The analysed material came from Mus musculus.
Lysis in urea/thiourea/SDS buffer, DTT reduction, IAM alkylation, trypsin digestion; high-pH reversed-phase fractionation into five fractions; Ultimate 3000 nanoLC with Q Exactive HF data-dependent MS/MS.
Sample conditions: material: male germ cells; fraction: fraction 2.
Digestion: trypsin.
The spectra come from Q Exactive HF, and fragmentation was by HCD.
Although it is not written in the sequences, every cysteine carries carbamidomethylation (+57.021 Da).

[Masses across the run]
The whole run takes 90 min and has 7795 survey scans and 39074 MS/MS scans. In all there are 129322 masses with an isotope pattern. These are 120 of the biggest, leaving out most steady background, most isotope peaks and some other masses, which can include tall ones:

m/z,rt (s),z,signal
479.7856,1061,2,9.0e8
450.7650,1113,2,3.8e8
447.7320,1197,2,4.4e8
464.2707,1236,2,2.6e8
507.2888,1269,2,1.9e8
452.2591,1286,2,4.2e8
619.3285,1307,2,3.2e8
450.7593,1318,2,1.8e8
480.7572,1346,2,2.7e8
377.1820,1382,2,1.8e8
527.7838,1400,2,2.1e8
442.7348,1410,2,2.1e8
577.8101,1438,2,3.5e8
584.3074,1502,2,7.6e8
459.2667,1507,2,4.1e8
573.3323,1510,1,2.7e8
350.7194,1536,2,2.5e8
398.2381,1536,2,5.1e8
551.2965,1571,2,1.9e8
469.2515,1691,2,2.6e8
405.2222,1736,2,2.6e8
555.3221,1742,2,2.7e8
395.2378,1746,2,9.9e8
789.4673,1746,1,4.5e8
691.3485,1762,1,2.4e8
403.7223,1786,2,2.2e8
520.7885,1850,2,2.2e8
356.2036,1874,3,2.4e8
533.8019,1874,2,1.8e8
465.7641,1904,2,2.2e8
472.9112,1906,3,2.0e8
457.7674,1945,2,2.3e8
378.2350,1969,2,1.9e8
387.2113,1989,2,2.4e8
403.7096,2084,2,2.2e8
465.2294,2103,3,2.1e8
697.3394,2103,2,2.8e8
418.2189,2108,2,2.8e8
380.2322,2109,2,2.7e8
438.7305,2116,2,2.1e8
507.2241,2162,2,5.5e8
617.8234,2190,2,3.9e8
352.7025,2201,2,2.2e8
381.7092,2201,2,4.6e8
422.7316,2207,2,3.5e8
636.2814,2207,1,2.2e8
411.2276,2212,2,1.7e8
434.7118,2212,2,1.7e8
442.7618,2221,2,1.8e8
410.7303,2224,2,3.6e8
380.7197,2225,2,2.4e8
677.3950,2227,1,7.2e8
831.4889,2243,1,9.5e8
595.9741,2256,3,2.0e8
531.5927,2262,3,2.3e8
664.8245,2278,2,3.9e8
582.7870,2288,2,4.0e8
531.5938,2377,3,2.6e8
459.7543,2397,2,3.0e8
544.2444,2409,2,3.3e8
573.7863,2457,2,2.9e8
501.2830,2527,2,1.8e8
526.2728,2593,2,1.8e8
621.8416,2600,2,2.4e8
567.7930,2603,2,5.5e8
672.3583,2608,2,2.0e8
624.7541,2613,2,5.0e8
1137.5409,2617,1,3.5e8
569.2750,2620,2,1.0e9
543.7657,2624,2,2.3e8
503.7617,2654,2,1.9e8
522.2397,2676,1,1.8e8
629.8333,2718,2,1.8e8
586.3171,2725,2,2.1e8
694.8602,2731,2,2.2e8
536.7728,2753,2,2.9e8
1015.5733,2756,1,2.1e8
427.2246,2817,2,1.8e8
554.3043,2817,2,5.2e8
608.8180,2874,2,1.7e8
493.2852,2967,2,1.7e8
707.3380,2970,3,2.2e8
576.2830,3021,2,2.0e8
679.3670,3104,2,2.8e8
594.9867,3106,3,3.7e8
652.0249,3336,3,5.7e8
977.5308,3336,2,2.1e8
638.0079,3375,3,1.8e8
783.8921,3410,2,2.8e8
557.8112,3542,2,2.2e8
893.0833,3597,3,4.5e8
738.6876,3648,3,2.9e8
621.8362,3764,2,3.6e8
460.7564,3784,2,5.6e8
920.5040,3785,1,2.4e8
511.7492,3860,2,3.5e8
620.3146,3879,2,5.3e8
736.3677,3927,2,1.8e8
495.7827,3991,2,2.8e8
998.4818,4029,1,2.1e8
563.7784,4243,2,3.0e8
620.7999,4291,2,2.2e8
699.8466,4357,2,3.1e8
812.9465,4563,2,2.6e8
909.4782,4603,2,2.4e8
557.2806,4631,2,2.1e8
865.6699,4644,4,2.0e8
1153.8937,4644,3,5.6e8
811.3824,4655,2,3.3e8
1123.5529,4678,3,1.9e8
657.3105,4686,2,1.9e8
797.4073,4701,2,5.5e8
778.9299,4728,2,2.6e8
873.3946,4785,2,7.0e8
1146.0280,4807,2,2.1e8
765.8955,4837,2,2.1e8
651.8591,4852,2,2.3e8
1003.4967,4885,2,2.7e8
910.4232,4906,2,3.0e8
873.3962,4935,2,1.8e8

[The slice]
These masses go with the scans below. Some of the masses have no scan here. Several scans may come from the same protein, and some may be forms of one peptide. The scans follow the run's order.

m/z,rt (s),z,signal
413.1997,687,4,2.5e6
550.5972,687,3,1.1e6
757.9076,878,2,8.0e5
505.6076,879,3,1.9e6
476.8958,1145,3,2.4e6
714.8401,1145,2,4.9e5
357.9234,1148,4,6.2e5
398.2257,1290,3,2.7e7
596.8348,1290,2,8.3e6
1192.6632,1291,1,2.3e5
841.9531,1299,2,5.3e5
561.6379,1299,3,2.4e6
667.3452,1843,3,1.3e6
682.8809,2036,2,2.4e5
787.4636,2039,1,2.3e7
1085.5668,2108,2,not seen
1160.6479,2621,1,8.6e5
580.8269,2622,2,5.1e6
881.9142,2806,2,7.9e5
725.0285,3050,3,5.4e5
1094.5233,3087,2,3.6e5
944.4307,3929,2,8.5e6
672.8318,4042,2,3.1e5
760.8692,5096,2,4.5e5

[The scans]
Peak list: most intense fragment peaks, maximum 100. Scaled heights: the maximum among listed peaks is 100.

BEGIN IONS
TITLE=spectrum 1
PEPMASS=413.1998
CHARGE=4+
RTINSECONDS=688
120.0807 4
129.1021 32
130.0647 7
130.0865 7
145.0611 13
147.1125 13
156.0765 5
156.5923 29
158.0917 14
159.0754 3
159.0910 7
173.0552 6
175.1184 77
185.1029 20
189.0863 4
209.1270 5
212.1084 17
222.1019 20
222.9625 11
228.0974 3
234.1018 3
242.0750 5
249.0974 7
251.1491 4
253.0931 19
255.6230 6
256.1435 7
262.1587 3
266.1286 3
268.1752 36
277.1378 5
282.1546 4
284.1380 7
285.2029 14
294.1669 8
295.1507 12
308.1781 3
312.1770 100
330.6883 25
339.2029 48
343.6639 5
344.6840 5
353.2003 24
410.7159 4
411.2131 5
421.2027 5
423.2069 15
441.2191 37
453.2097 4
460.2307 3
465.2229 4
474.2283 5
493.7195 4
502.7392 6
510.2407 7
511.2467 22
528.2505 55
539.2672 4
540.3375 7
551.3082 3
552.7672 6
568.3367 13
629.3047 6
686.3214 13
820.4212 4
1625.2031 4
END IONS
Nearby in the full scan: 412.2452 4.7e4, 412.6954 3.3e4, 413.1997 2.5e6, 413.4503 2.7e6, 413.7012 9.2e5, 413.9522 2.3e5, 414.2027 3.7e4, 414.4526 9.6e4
Matched peaks: {"175.1184": "y1", "312.1770": "y2", "156.5923": "y2^2+", "441.2191": "y3", "528.2505": "y4", "629.3047": "y5", "686.3214": "y6", "343.6639": "y6^2+", "285.2029": "b2", "568.3367": "b4", "353.2003": "b5^2+", "820.4212": "b6", "410.7159": "b6^2+", "511.2467": "b9^2+", "158.0917": "y1-17", "294.1669": "y2-18", "295.1507": "y2-17", "423.2069": "y3-18", "212.1084": "y3-18^2+", "510.2407": "y4-18", "255.6230": "y4-18^2+", "268.1752": "b2-17", "551.3082": "b4-17", "344.6840": "b5-17^2+", "474.2283": "b8-17^2+", "502.7392": "b9-17^2+", "552.7672": "b10-18^2+", "540.3375": "a4", "145.0611": "int(GS)", "159.0754": "int(GT)", "173.0552": "int(DG)", "189.0863": "int(TS)", "253.0931": "int(HD)", "256.1435": "int(PW-28)", "284.1380": "int(PW)", "159.0910": "W immonium"}
First choice: KRPWHDGSGTSEHR, 99%
Source protein: pre-mRNA 3' end processing protein WDR33 (Wdr33, Q8K4P0)

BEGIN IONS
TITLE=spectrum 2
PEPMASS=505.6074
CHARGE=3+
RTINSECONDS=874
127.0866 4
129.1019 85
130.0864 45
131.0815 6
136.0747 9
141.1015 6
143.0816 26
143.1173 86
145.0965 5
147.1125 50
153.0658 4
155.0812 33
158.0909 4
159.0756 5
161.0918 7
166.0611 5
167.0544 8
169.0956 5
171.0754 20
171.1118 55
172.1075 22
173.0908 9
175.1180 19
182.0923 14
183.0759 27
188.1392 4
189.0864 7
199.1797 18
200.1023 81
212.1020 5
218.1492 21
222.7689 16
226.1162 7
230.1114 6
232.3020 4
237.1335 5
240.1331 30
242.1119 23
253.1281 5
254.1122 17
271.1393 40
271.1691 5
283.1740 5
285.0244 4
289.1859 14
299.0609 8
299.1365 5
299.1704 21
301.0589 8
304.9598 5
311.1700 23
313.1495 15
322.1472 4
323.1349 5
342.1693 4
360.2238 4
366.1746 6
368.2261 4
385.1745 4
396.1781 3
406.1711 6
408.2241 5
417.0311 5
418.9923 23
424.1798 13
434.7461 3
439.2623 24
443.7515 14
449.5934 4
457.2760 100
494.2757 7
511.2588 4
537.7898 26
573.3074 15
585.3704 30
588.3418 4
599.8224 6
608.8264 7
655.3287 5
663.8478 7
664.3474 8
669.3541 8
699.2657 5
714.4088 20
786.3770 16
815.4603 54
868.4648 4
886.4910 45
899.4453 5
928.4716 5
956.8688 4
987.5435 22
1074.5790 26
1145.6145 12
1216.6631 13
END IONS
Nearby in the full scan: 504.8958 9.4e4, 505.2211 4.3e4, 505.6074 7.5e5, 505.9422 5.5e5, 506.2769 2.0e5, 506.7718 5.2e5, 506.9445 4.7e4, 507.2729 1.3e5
Matched peaks: {"147.1125": "y1", "218.1492": "y2", "289.1859": "y3", "145.0965": "y3^2+", "360.2238": "y4", "457.2760": "y5", "585.3704": "y6", "714.4088": "y7", "815.4603": "y8", "886.4910": "y9", "443.7515": "y9^2+", "987.5435": "y10", "494.2757": "y10^2+", "1074.5790": "y11", "537.7898": "y11^2+", "1145.6145": "y12", "573.3074": "y12^2+", "608.8264": "y13^2+", "171.1118": "b2", "299.1704": "b3", "129.1019": "y1-18", "130.0864": "y1-17", "434.7461": "y9-18^2+", "599.8224": "y13-18^2+", "663.8478": "y14-18^2+", "664.3474": "y14-17^2+", "143.1173": "a2", "131.0815": "int(AS-28)", "141.1015": "int(PA-28)", "143.0816": "int(AA)", "155.0812": "int(TA-18)", "159.0756": "int(AS)", "161.0918": "int(ST-28)", "169.0956": "int(PA)", "171.0754": "int(ST-18)", "172.1075": "int(AQ-28)", "173.0908": "int(TA)", "189.0864": "int(ST)", "200.1023": "int(AQ)", "212.1020": "int(AAS-18)", "230.1114": "int(AAS)", "240.1331": "int(PAA)", "271.1393": "int(AQA)", "311.1700": "int(PAAA)", "368.2261": "int(KPAA)"}
First choice: VAQAASTATEKPAAAK, 99%
Source protein: Histone H1.1 (H1-1, P43275)

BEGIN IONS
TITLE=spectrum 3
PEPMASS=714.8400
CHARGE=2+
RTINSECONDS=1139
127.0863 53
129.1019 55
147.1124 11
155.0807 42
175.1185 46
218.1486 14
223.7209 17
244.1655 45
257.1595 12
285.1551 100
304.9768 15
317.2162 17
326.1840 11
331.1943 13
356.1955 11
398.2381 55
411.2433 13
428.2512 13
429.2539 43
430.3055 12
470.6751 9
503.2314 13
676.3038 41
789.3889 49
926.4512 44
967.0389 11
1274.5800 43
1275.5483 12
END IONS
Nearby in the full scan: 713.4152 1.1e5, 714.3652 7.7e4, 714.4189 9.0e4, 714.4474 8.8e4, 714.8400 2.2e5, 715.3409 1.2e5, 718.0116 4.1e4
Matched peaks: {"175.1185": "y1", "676.3038": "y6", "789.3889": "y7", "926.4512": "y8", "155.0807": "b2", "503.2314": "b5", "127.0863": "a2"}
First choice: GPPNHHLGPMSER, 90%
Source protein: pre-mRNA 3' end processing protein WDR33 (Wdr33, Q8K4P0)

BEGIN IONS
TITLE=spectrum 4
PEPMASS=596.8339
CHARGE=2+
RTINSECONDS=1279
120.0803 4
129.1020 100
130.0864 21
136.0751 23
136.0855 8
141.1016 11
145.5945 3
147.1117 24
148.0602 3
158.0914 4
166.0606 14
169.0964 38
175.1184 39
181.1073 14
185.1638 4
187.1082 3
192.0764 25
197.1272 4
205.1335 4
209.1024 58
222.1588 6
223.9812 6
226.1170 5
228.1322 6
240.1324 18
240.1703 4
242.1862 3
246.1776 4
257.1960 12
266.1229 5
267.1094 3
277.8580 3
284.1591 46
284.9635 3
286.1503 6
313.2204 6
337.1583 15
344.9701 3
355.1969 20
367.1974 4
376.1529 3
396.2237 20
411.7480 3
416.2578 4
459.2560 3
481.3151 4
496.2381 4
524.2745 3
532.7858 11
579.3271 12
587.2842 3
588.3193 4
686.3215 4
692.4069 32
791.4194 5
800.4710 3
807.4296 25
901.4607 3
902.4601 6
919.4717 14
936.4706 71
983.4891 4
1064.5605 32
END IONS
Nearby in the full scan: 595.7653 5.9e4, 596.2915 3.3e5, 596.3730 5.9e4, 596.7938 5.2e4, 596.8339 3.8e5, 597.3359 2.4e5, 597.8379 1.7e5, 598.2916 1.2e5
Matched peaks: {"175.1184": "y1", "416.2578": "y3", "579.3271": "y4", "692.4069": "y5", "807.4296": "y6", "936.4706": "y7", "1064.5605": "y8", "532.7858": "y8^2+", "257.1960": "b2", "158.0914": "y1-17", "286.1503": "y2-17", "524.2745": "y8-17^2+", "240.1703": "b2-17", "588.3193": "p-17^2+", "136.0751": "Y immonium"}
First choice: KKEDLYLQR, 99%
Source protein: Structural maintenance of chromosomes protein 4 (Smc4, Q8CG47)

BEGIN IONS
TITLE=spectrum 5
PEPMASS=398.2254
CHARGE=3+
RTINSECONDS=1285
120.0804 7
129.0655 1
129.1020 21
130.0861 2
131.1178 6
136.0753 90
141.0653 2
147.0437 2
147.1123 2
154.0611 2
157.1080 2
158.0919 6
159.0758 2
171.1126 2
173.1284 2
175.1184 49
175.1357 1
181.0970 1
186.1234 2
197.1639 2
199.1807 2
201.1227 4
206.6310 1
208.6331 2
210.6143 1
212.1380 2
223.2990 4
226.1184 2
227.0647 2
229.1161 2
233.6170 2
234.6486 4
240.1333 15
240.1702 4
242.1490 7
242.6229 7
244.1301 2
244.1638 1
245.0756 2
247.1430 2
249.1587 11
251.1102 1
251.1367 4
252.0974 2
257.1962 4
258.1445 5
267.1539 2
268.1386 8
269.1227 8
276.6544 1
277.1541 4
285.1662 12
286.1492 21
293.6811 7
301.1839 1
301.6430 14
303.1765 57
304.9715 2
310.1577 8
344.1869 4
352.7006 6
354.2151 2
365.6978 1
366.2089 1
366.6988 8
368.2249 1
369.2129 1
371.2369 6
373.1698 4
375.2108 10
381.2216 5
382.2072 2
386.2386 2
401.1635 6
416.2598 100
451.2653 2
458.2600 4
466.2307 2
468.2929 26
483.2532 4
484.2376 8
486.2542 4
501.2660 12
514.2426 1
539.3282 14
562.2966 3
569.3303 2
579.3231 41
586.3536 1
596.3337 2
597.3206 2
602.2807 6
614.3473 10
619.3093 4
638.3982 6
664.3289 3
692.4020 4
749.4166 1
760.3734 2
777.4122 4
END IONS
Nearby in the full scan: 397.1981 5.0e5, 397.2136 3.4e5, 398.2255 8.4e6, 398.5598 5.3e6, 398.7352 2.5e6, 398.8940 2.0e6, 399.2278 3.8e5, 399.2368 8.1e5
The same neutral mass as scan 4, at another charge and at about the same time. Shared peaks include that scan's b2, y1, y3, y4 and y5.
Matched peaks: {"175.1184": "y1", "303.1765": "y2", "416.2598": "y3", "208.6331": "y3^2+", "579.3231": "y4", "692.4020": "y5", "257.1962": "b2", "129.1020": "b2^2+", "386.2386": "b3", "501.2660": "b4", "251.1367": "b4^2+", "614.3473": "b5", "777.4122": "b6", "157.1080": "y1-18", "158.0919": "y1-17", "285.1662": "y2-18", "286.1492": "y2-17", "562.2966": "y4-17", "240.1702": "b2-17", "368.2249": "b3-18", "369.2129": "b3-17", "483.2532": "b4-18", "484.2376": "b4-17", "242.6229": "b4-17^2+", "596.3337": "b5-18", "597.3206": "b5-17", "586.3536": "a5", "749.4166": "a6", "201.1227": "int(DL-28)", "227.0647": "int(ED-18)", "229.1161": "int(DL)", "240.1333": "int(KE-18)", "242.1490": "int(LQ)", "245.0756": "int(ED)", "249.1587": "int(LY-28)", "258.1445": "int(KE)", "277.1541": "int(LY)", "373.1698": "int(KED)", "486.2542": "int(KEDL)", "136.0753": "Y immonium"}
First choice: KKEDLYLQR, 99%
Source protein: Structural maintenance of chromosomes protein 4 (Smc4, Q8CG47)

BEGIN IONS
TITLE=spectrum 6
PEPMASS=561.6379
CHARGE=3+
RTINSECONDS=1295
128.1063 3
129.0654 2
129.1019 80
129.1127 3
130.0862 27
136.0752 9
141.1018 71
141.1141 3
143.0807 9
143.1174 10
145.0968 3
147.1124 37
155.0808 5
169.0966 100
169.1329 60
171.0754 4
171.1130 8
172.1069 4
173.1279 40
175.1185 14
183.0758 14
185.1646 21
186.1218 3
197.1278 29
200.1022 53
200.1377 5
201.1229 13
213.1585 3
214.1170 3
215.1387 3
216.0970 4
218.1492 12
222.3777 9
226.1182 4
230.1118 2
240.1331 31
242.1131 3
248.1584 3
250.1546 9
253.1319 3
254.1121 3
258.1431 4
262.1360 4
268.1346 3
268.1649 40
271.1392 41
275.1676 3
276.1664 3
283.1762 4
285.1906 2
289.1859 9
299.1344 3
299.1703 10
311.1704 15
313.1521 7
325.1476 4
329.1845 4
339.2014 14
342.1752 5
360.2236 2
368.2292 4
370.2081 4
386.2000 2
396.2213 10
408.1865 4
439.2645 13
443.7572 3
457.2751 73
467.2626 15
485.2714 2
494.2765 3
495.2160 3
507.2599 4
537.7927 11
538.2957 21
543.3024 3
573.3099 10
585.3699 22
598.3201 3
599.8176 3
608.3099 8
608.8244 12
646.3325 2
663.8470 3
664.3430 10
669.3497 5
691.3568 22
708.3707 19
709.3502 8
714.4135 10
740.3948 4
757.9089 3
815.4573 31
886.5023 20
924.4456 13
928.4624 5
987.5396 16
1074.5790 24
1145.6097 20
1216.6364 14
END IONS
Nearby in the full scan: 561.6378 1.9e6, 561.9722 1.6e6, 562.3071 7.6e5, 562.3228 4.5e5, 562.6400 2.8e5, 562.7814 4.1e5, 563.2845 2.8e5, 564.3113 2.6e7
Against scan 2, this peptide measures about 168.09 Da heavier. Recurring here: that scan's y9^2+, y10, y10^2+, y11, y11^2+, y12, y12^2+ and y13^2+. Moved by the same mass: that scan's b2 to 339.2014 (b4 here), b3 to 467.2626 (b5 here).
Matched peaks: {"147.1124": "y1", "218.1492": "y2", "289.1859": "y3", "145.0968": "y3^2+", "360.2236": "y4", "457.2751": "y5", "585.3699": "y6", "714.4135": "y7", "815.4573": "y8", "886.5023": "y9", "443.7572": "y9^2+", "987.5396": "y10", "494.2765": "y10^2+", "1074.5790": "y11", "537.7927": "y11^2+", "1145.6097": "y12", "573.3099": "y12^2+", "1216.6364": "y13", "608.8244": "y13^2+", "708.3707": "y15^2+", "757.9089": "y16^2+", "169.0966": "b2", "268.1649": "b3", "339.2014": "b4", "467.2626": "b5", "538.2957": "b6", "129.1019": "y1-18", "130.0862": "y1-17", "200.1377": "y2-18", "201.1229": "y2-17", "485.2714": "y10-18^2+", "599.8176": "y13-18^2+", "663.8470": "y14-18^2+", "664.3430": "y14-17^2+", "250.1546": "b3-18", "141.1018": "a2", "439.2645": "a5", "143.0807": "int(AA)", "143.1174": "int(VA-28)", "169.1329": "int(PV-28)", "171.1130": "int(VA)", "172.1069": "int(AQ-28)", "197.1278": "int(PV)", "200.1022": "int(AQ)", "214.1170": "int(AAA)", "230.1118": "int(AAS)", "240.1331": "int(PAA)", "258.1431": "int(EK)", "271.1392": "int(AQA)", "299.1703": "int(VAQ)", "311.1704": "int(PAAA)", "342.1752": "int(AQAA)", "368.2292": "int(KPAA)", "370.2081": "int(VAQA)", "396.2213": "int(PVAQ)"}
First choice: APVAQAASTATEKPAAAK, 99%
Source protein: Histone H1.1 (H1-1, P43275)

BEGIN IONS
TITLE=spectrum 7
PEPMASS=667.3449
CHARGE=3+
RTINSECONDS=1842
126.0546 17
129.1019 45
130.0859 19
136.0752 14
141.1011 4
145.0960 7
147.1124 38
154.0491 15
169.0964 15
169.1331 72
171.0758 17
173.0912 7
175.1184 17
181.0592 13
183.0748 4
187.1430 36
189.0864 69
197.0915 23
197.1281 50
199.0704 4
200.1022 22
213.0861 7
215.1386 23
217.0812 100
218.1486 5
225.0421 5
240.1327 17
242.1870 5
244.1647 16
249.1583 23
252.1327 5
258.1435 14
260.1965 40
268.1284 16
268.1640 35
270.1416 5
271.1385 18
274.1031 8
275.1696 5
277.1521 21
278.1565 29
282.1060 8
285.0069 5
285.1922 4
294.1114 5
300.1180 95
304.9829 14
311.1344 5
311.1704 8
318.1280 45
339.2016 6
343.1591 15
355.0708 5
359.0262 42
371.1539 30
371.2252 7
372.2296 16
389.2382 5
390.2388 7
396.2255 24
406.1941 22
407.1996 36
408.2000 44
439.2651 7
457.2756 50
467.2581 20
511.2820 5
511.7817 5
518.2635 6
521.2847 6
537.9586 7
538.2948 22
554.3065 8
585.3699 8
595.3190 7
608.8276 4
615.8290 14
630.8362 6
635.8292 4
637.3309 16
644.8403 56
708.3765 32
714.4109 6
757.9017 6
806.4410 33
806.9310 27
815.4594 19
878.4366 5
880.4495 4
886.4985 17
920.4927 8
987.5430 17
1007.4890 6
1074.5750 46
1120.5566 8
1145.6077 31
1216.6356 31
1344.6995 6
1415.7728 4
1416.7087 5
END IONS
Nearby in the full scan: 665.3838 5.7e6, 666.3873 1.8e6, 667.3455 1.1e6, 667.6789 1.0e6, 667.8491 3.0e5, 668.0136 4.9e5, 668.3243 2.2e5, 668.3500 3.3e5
Compared with scan 6, the neutral mass is about 317.12 Da heavier. Recurring here: scan 6's y8, y9, y10, y11, y12, y13^2+, y15^2+ and y16^2+.
Matched peaks: {"147.1124": "y1", "218.1486": "y2", "145.0960": "y3^2+", "457.2756": "y5", "585.3699": "y6", "714.4109": "y7", "815.4594": "y8", "886.4985": "y9", "987.5430": "y10", "1074.5750": "y11", "1145.6077": "y12", "608.8276": "y13^2+", "1344.6995": "y14", "708.3765": "y15^2+", "757.9017": "y16^2+", "806.4410": "y17^2+", "595.3190": "y19^3+", "217.0812": "b2", "318.1280": "b3", "129.1019": "y1-18", "130.0859": "y1-17", "199.0704": "b2-18", "300.1180": "b3-18", "371.1539": "b4-18", "189.0864": "a2", "240.1327": "int(PAA)", "252.1327": "int(TAP-18)", "268.1640": "int(APV)", "270.1416": "int(TAP)", "271.1385": "int(AQA)", "311.1704": "int(PAAA)", "339.2016": "int(APVA)", "396.2255": "int(PVAQ)", "467.2581": "int(PVAQA)", "538.2948": "int(PVAQAA)"}
First choice: SETAPVAQAASTATEKPAAAK, 99%
Source protein: Histone H1.1 (H1-1, P43275)

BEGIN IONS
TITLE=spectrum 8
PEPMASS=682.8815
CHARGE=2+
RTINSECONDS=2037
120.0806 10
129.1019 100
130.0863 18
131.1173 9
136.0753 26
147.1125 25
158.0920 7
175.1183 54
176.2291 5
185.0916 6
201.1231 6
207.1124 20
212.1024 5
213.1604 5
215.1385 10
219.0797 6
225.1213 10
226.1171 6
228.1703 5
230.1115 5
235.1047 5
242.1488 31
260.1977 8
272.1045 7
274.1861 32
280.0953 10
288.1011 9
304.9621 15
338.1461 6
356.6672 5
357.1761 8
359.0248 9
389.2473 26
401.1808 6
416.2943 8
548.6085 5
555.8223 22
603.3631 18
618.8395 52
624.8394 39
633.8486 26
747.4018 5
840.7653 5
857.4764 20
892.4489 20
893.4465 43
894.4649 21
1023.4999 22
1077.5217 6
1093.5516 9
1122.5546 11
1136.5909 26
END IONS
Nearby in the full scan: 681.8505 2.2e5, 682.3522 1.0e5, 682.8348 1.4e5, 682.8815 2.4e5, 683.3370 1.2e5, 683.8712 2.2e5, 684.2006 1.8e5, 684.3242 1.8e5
Matched peaks: {"175.1183": "y1", "416.2943": "y3", "747.4018": "y6", "894.4649": "y7", "1023.4999": "y8", "1136.5909": "y9", "228.1703": "b2", "158.0920": "y1-17", "120.0806": "F immonium"}
First choice: KVIEFSEDKIR via the M+1 peak, 99%
Source protein: Tight junction-associated protein 1 (Tjap1, Q9DCD5)

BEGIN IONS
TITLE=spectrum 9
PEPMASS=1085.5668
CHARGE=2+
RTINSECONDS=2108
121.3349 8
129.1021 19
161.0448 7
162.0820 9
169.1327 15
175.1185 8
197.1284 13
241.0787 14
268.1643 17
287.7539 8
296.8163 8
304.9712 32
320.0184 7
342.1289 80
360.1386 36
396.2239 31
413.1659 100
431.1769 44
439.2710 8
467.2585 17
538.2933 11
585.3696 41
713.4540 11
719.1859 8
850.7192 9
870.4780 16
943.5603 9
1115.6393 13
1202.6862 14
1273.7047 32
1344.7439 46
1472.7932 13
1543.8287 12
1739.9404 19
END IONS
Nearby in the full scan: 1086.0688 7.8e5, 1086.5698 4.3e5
Matched peaks: {"585.3696": "y6", "713.4540": "y7", "943.5603": "y9", "1115.6393": "y11", "1202.6862": "y12", "1273.7047": "y13", "1344.7439": "y14", "1472.7932": "y15", "1543.8287": "y16", "1739.9404": "y18", "870.4780": "y18^2+", "360.1386": "b3", "431.1769": "b4", "129.1021": "y1-18", "241.0787": "b2-18", "342.1289": "b3-18", "413.1659": "b4-18", "169.1327": "int(PV-28)", "197.1284": "int(PV)", "268.1643": "int(APV)", "396.2239": "int(PVAQ)", "467.2585": "int(PVAQA)", "538.2933": "int(PVAQAA)"}
First choice: (ac)-SETAPVAQAASTATEKPAAAKK, 99%
Source protein: Histone H1.1 (H1-1, P43275)

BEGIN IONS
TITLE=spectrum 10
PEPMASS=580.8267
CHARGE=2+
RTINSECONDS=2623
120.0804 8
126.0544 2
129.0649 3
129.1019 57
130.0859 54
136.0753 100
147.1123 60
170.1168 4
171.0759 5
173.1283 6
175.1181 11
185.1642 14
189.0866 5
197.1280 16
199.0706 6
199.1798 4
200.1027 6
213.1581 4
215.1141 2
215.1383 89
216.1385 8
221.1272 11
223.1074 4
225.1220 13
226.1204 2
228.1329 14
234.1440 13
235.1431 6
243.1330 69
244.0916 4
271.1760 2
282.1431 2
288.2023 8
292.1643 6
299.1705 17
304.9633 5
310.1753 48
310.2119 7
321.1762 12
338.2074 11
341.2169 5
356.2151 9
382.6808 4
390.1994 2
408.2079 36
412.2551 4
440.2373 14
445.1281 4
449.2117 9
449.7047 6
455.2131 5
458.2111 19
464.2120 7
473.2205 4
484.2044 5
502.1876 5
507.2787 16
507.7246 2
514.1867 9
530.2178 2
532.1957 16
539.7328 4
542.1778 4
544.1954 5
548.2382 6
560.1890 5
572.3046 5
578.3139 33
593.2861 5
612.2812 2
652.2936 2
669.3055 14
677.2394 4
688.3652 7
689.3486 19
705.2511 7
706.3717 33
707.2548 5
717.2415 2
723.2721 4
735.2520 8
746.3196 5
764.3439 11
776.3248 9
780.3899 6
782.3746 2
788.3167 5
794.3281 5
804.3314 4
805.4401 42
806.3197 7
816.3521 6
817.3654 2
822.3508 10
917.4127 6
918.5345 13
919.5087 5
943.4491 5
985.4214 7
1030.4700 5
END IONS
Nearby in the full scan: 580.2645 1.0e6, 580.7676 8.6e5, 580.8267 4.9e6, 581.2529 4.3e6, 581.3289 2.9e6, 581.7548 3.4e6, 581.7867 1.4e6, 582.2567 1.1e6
Matched peaks: {"147.1123": "y1", "234.1440": "y2", "321.1762": "y3", "408.2079": "y4", "507.2787": "y5", "578.3139": "y6", "706.3717": "y7", "805.4401": "y8", "243.1330": "b2", "356.2151": "b3", "129.1019": "y1-18", "130.0859": "y1-17", "390.1994": "y4-18", "688.3652": "y7-18", "689.3486": "y7-17", "225.1220": "b2-18", "338.2074": "b3-18", "215.1383": "a2", "185.1642": "int(IV-28)", "200.1027": "int(QA)", "213.1581": "int(IV)", "228.1329": "int(VQ)", "299.1705": "int(VQA)", "341.2169": "int(IVQ)", "412.2551": "int(IVQA)"}
First choice: ELIVQAVSSSK, 99%
Source protein: Histone H1.1 (H1-1, P43275)

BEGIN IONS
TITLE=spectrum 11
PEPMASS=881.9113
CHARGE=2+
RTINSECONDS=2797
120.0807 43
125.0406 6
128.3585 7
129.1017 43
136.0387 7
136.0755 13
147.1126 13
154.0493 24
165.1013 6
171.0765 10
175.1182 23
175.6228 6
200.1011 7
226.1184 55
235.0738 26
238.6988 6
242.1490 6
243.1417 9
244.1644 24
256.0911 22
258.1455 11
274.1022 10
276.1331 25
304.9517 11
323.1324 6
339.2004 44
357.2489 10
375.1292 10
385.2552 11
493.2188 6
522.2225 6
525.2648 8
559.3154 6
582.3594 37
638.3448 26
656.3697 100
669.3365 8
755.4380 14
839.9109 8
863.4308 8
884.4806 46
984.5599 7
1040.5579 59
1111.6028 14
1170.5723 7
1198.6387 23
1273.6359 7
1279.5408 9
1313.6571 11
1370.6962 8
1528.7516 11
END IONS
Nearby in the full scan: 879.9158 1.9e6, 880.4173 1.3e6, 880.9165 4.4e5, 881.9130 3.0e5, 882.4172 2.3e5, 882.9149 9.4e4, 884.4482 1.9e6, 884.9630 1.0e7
Matched peaks: {"175.1182": "y1", "385.2552": "y3", "559.3154": "y5", "656.3697": "y6", "755.4380": "y7", "884.4806": "y8", "1111.6028": "y11", "1198.6387": "y12", "1313.6571": "y13", "1370.6962": "y14", "1528.7516": "y16", "235.0738": "b2", "171.0765": "b2-64", "375.1292": "b4-18", "256.0911": "int(TGD-18)", "274.1022": "int(TGD)"}
First choice: SM(ox)GTGDSAGVEVPSSPLR, 99%
Source protein: Zinc finger C3HC-type protein 1 (Zc3hc1, Q80YV2)

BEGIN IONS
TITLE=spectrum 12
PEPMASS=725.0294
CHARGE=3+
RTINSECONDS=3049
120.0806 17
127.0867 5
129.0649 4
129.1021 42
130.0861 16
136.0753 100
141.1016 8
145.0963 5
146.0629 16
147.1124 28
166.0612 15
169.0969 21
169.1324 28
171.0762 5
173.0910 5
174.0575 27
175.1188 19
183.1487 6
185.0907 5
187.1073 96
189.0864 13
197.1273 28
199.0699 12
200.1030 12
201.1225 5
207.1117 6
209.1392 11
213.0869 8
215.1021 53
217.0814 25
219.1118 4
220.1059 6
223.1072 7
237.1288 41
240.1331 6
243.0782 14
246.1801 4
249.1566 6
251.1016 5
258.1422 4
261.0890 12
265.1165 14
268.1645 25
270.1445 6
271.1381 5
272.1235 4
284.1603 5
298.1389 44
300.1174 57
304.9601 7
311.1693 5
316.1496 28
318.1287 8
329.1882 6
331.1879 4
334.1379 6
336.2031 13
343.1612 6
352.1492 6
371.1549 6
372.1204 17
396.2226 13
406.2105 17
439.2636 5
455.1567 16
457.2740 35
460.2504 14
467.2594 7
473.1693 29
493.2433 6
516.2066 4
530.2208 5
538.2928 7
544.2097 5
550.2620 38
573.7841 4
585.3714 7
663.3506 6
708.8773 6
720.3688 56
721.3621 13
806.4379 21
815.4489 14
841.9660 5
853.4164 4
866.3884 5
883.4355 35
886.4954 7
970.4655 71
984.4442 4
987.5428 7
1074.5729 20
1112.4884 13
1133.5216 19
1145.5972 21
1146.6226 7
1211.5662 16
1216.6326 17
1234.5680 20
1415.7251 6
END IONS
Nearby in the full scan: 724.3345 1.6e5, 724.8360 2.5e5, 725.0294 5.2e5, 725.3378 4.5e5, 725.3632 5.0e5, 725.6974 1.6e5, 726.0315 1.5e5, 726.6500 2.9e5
Against scan 7, the neutral mass is about 173.05 Da heavier. Recurring here: that scan's y5, y6, y8, y9, y10, y11, y12 and y17^2+.
Matched peaks: {"147.1124": "y1", "145.0963": "y3^2+", "457.2740": "y5", "585.3714": "y6", "815.4489": "y8", "886.4954": "y9", "987.5428": "y10", "1074.5729": "y11", "1145.5972": "y12", "1216.6326": "y13", "1415.7251": "y15", "806.4379": "y17^2+", "841.9660": "y18^2+", "174.0575": "b1", "261.0890": "b2", "129.1021": "y1-18", "130.0861": "y1-17", "201.1225": "y2-17", "243.0782": "b2-18", "372.1204": "b3-18", "473.1693": "b4-18", "544.2097": "b5-18", "146.0629": "a1", "240.1331": "int(PAA)", "268.1645": "int(APV)", "270.1445": "int(TAP)", "271.1381": "int(AQA)", "300.1174": "int(SET-18)", "311.1693": "int(PAAA)", "318.1287": "int(SET)", "396.2226": "int(PVAQ)", "467.2594": "int(PVAQA)", "538.2928": "int(PVAQAA)"}
First choice: (ac)-MSETAPVAQAASTATEKPAAAK, 99%
Source protein: Histone H1.1 (H1-1, P43275)
Another precursor seems to contribute: DVTYSYGLGSCVK/2 at m/z 724.84, with b2 215.1021, y2 246.1801, b3 316.1496, y3 406.2105, y4 493.2433, y5 550.2620, y6 663.3506, y7 720.3688, y8 883.4355, y9 970.4655, y10 1133.5216, y11 1234.5680

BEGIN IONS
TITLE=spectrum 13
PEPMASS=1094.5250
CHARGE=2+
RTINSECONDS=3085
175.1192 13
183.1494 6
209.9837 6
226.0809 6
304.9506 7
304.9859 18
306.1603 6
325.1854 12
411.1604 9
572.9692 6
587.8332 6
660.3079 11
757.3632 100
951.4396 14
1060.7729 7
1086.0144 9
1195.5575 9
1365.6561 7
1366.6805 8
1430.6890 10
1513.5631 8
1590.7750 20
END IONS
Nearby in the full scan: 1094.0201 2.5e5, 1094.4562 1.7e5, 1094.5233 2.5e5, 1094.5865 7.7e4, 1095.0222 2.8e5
Matched peaks: {"175.1192": "y1", "306.1603": "y2", "660.3079": "y5", "757.3632": "y6", "951.4396": "y8", "1195.5575": "y10", "1365.6561": "y12", "1590.7750": "y14", "1430.6890": "b14", "226.0809": "b2-18", "411.1604": "b4-18"}
First choice: ENQGPAPQGLMIGHPPQEMR via the M+1 peak, 90%
Source protein: pre-mRNA 3' end processing protein WDR33 (Wdr33, Q8K4P0)

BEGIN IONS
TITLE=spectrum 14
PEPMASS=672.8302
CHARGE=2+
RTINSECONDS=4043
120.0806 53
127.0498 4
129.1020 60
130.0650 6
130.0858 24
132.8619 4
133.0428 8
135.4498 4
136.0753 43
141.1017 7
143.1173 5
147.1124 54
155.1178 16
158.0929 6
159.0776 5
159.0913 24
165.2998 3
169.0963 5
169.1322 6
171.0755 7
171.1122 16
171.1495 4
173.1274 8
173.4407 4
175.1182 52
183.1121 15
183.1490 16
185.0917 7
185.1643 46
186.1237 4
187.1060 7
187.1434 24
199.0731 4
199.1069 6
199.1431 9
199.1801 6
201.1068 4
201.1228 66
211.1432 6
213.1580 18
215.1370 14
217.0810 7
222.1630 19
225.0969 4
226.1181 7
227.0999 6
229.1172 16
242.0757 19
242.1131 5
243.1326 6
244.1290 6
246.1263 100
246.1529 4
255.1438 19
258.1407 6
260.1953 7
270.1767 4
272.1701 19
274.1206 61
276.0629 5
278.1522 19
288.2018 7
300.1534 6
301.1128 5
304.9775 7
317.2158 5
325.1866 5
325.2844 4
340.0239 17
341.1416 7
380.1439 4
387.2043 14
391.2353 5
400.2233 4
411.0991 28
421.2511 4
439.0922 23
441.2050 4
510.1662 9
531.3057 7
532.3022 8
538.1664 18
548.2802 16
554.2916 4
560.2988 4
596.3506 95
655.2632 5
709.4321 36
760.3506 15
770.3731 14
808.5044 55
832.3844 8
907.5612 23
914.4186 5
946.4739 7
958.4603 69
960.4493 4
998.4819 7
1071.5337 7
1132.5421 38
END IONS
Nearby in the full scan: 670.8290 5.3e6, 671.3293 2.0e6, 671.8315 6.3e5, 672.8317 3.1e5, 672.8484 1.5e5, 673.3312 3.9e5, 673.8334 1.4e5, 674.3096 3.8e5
Matched peaks: {"175.1182": "y1", "272.1701": "y2", "548.2802": "y4", "958.4603": "y8", "1071.5337": "y9", "274.1206": "b2", "387.2043": "b3", "158.0929": "y1-17", "255.1438": "y2-17", "133.0428": "a1", "246.1263": "a2", "120.0806": "F immonium"}
First choice: CLLPTPDEFPR, 99%
Source protein: pre-mRNA 3' end processing protein WDR33 (Wdr33, Q8K4P0)

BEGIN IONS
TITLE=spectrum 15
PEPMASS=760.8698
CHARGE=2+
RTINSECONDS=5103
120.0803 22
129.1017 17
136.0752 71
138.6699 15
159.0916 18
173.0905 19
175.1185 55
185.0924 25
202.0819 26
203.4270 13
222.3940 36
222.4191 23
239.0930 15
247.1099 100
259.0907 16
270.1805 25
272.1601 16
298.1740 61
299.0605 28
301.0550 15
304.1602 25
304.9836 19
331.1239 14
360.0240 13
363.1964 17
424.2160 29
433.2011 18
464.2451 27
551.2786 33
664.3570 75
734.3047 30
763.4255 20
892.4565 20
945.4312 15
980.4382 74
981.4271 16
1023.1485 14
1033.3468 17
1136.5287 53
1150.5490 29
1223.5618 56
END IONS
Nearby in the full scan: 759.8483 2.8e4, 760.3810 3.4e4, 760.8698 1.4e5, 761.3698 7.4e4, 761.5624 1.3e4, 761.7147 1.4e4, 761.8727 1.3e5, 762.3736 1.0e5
Matched peaks: {"175.1185": "y1", "304.1602": "y2", "433.2011": "y3", "734.3047": "y5", "980.4382": "y7", "1136.5287": "y9", "1223.5618": "y10", "185.0924": "b2", "298.1740": "b3", "424.2160": "b5-18", "270.1805": "a3", "272.1601": "int(ALS)", "120.0803": "F immonium", "159.0916": "W immonium"}
First choice: (ac)-AALSGVFVWDEER, 99%
Source protein: StAR-related lipid transfer protein 7, mitochondrial (Stard7, Q8R1R3)
Another precursor seems to contribute: NSEATSALAGLLEEEVLSTTSR/3 at m/z 760.05, with b2 202.0819, b3 331.1239, y3 363.1964, y4 464.2451, y5 551.2786, y6 664.3570, y7 763.4255, y10 1150.5490

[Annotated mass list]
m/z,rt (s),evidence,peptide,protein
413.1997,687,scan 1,KRPWHDGSGTSEHR,Wdr33
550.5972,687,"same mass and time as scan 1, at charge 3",KRPWHDGSGTSEHR,Wdr33
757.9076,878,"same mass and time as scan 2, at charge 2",VAQAASTATEKPAAAK,H1-1
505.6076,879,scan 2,VAQAASTATEKPAAAK,H1-1
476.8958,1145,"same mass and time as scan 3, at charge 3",GPPNHHLGPMSER,Wdr33
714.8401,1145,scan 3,GPPNHHLGPMSER,Wdr33
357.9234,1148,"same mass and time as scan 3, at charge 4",GPPNHHLGPMSER,Wdr33
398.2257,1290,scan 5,KKEDLYLQR,Smc4
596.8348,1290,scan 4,KKEDLYLQR,Smc4
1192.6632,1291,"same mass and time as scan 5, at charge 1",KKEDLYLQR,Smc4
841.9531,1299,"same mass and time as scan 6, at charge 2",APVAQAASTATEKPAAAK,H1-1
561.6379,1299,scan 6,APVAQAASTATEKPAAAK,H1-1
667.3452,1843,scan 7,SETAPVAQAASTATEKPAAAK,H1-1
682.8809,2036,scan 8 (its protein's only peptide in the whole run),KVIEFSEDKIR via the M+1 peak,Tjap1 (rests on one peptide)
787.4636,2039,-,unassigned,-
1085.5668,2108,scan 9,(ac)-SETAPVAQAASTATEKPAAAKK,H1-1
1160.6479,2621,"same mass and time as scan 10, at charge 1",ELIVQAVSSSK,H1-1
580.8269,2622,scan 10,ELIVQAVSSSK,H1-1
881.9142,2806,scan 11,SM(ox)GTGDSAGVEVPSSPLR,Zc3hc1
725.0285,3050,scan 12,(ac)-MSETAPVAQAASTATEKPAAAK,H1-1
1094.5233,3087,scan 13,ENQGPAPQGLMIGHPPQEMR via the M+1 peak,Wdr33
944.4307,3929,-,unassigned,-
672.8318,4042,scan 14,CLLPTPDEFPR,Wdr33
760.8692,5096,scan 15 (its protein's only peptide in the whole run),(ac)-AALSGVFVWDEER,Stard7 (rests on one peptide)

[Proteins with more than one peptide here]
- Scans 1, 3, 13 and 14: 4 peptides of pre-mRNA 3' end processing protein WDR33 (Wdr33, Q8K4P0). These scans cover residues 786-805, 955-967, 1156-1166 and 1226-1239 of its 1330 residues.
- Scans 2, 6, 7, 9, 10 and 12: 6 peptides of Histone H1.1 (H1-1, P43275). These scans cover residues 1-23 and 44-54 of its 213 residues.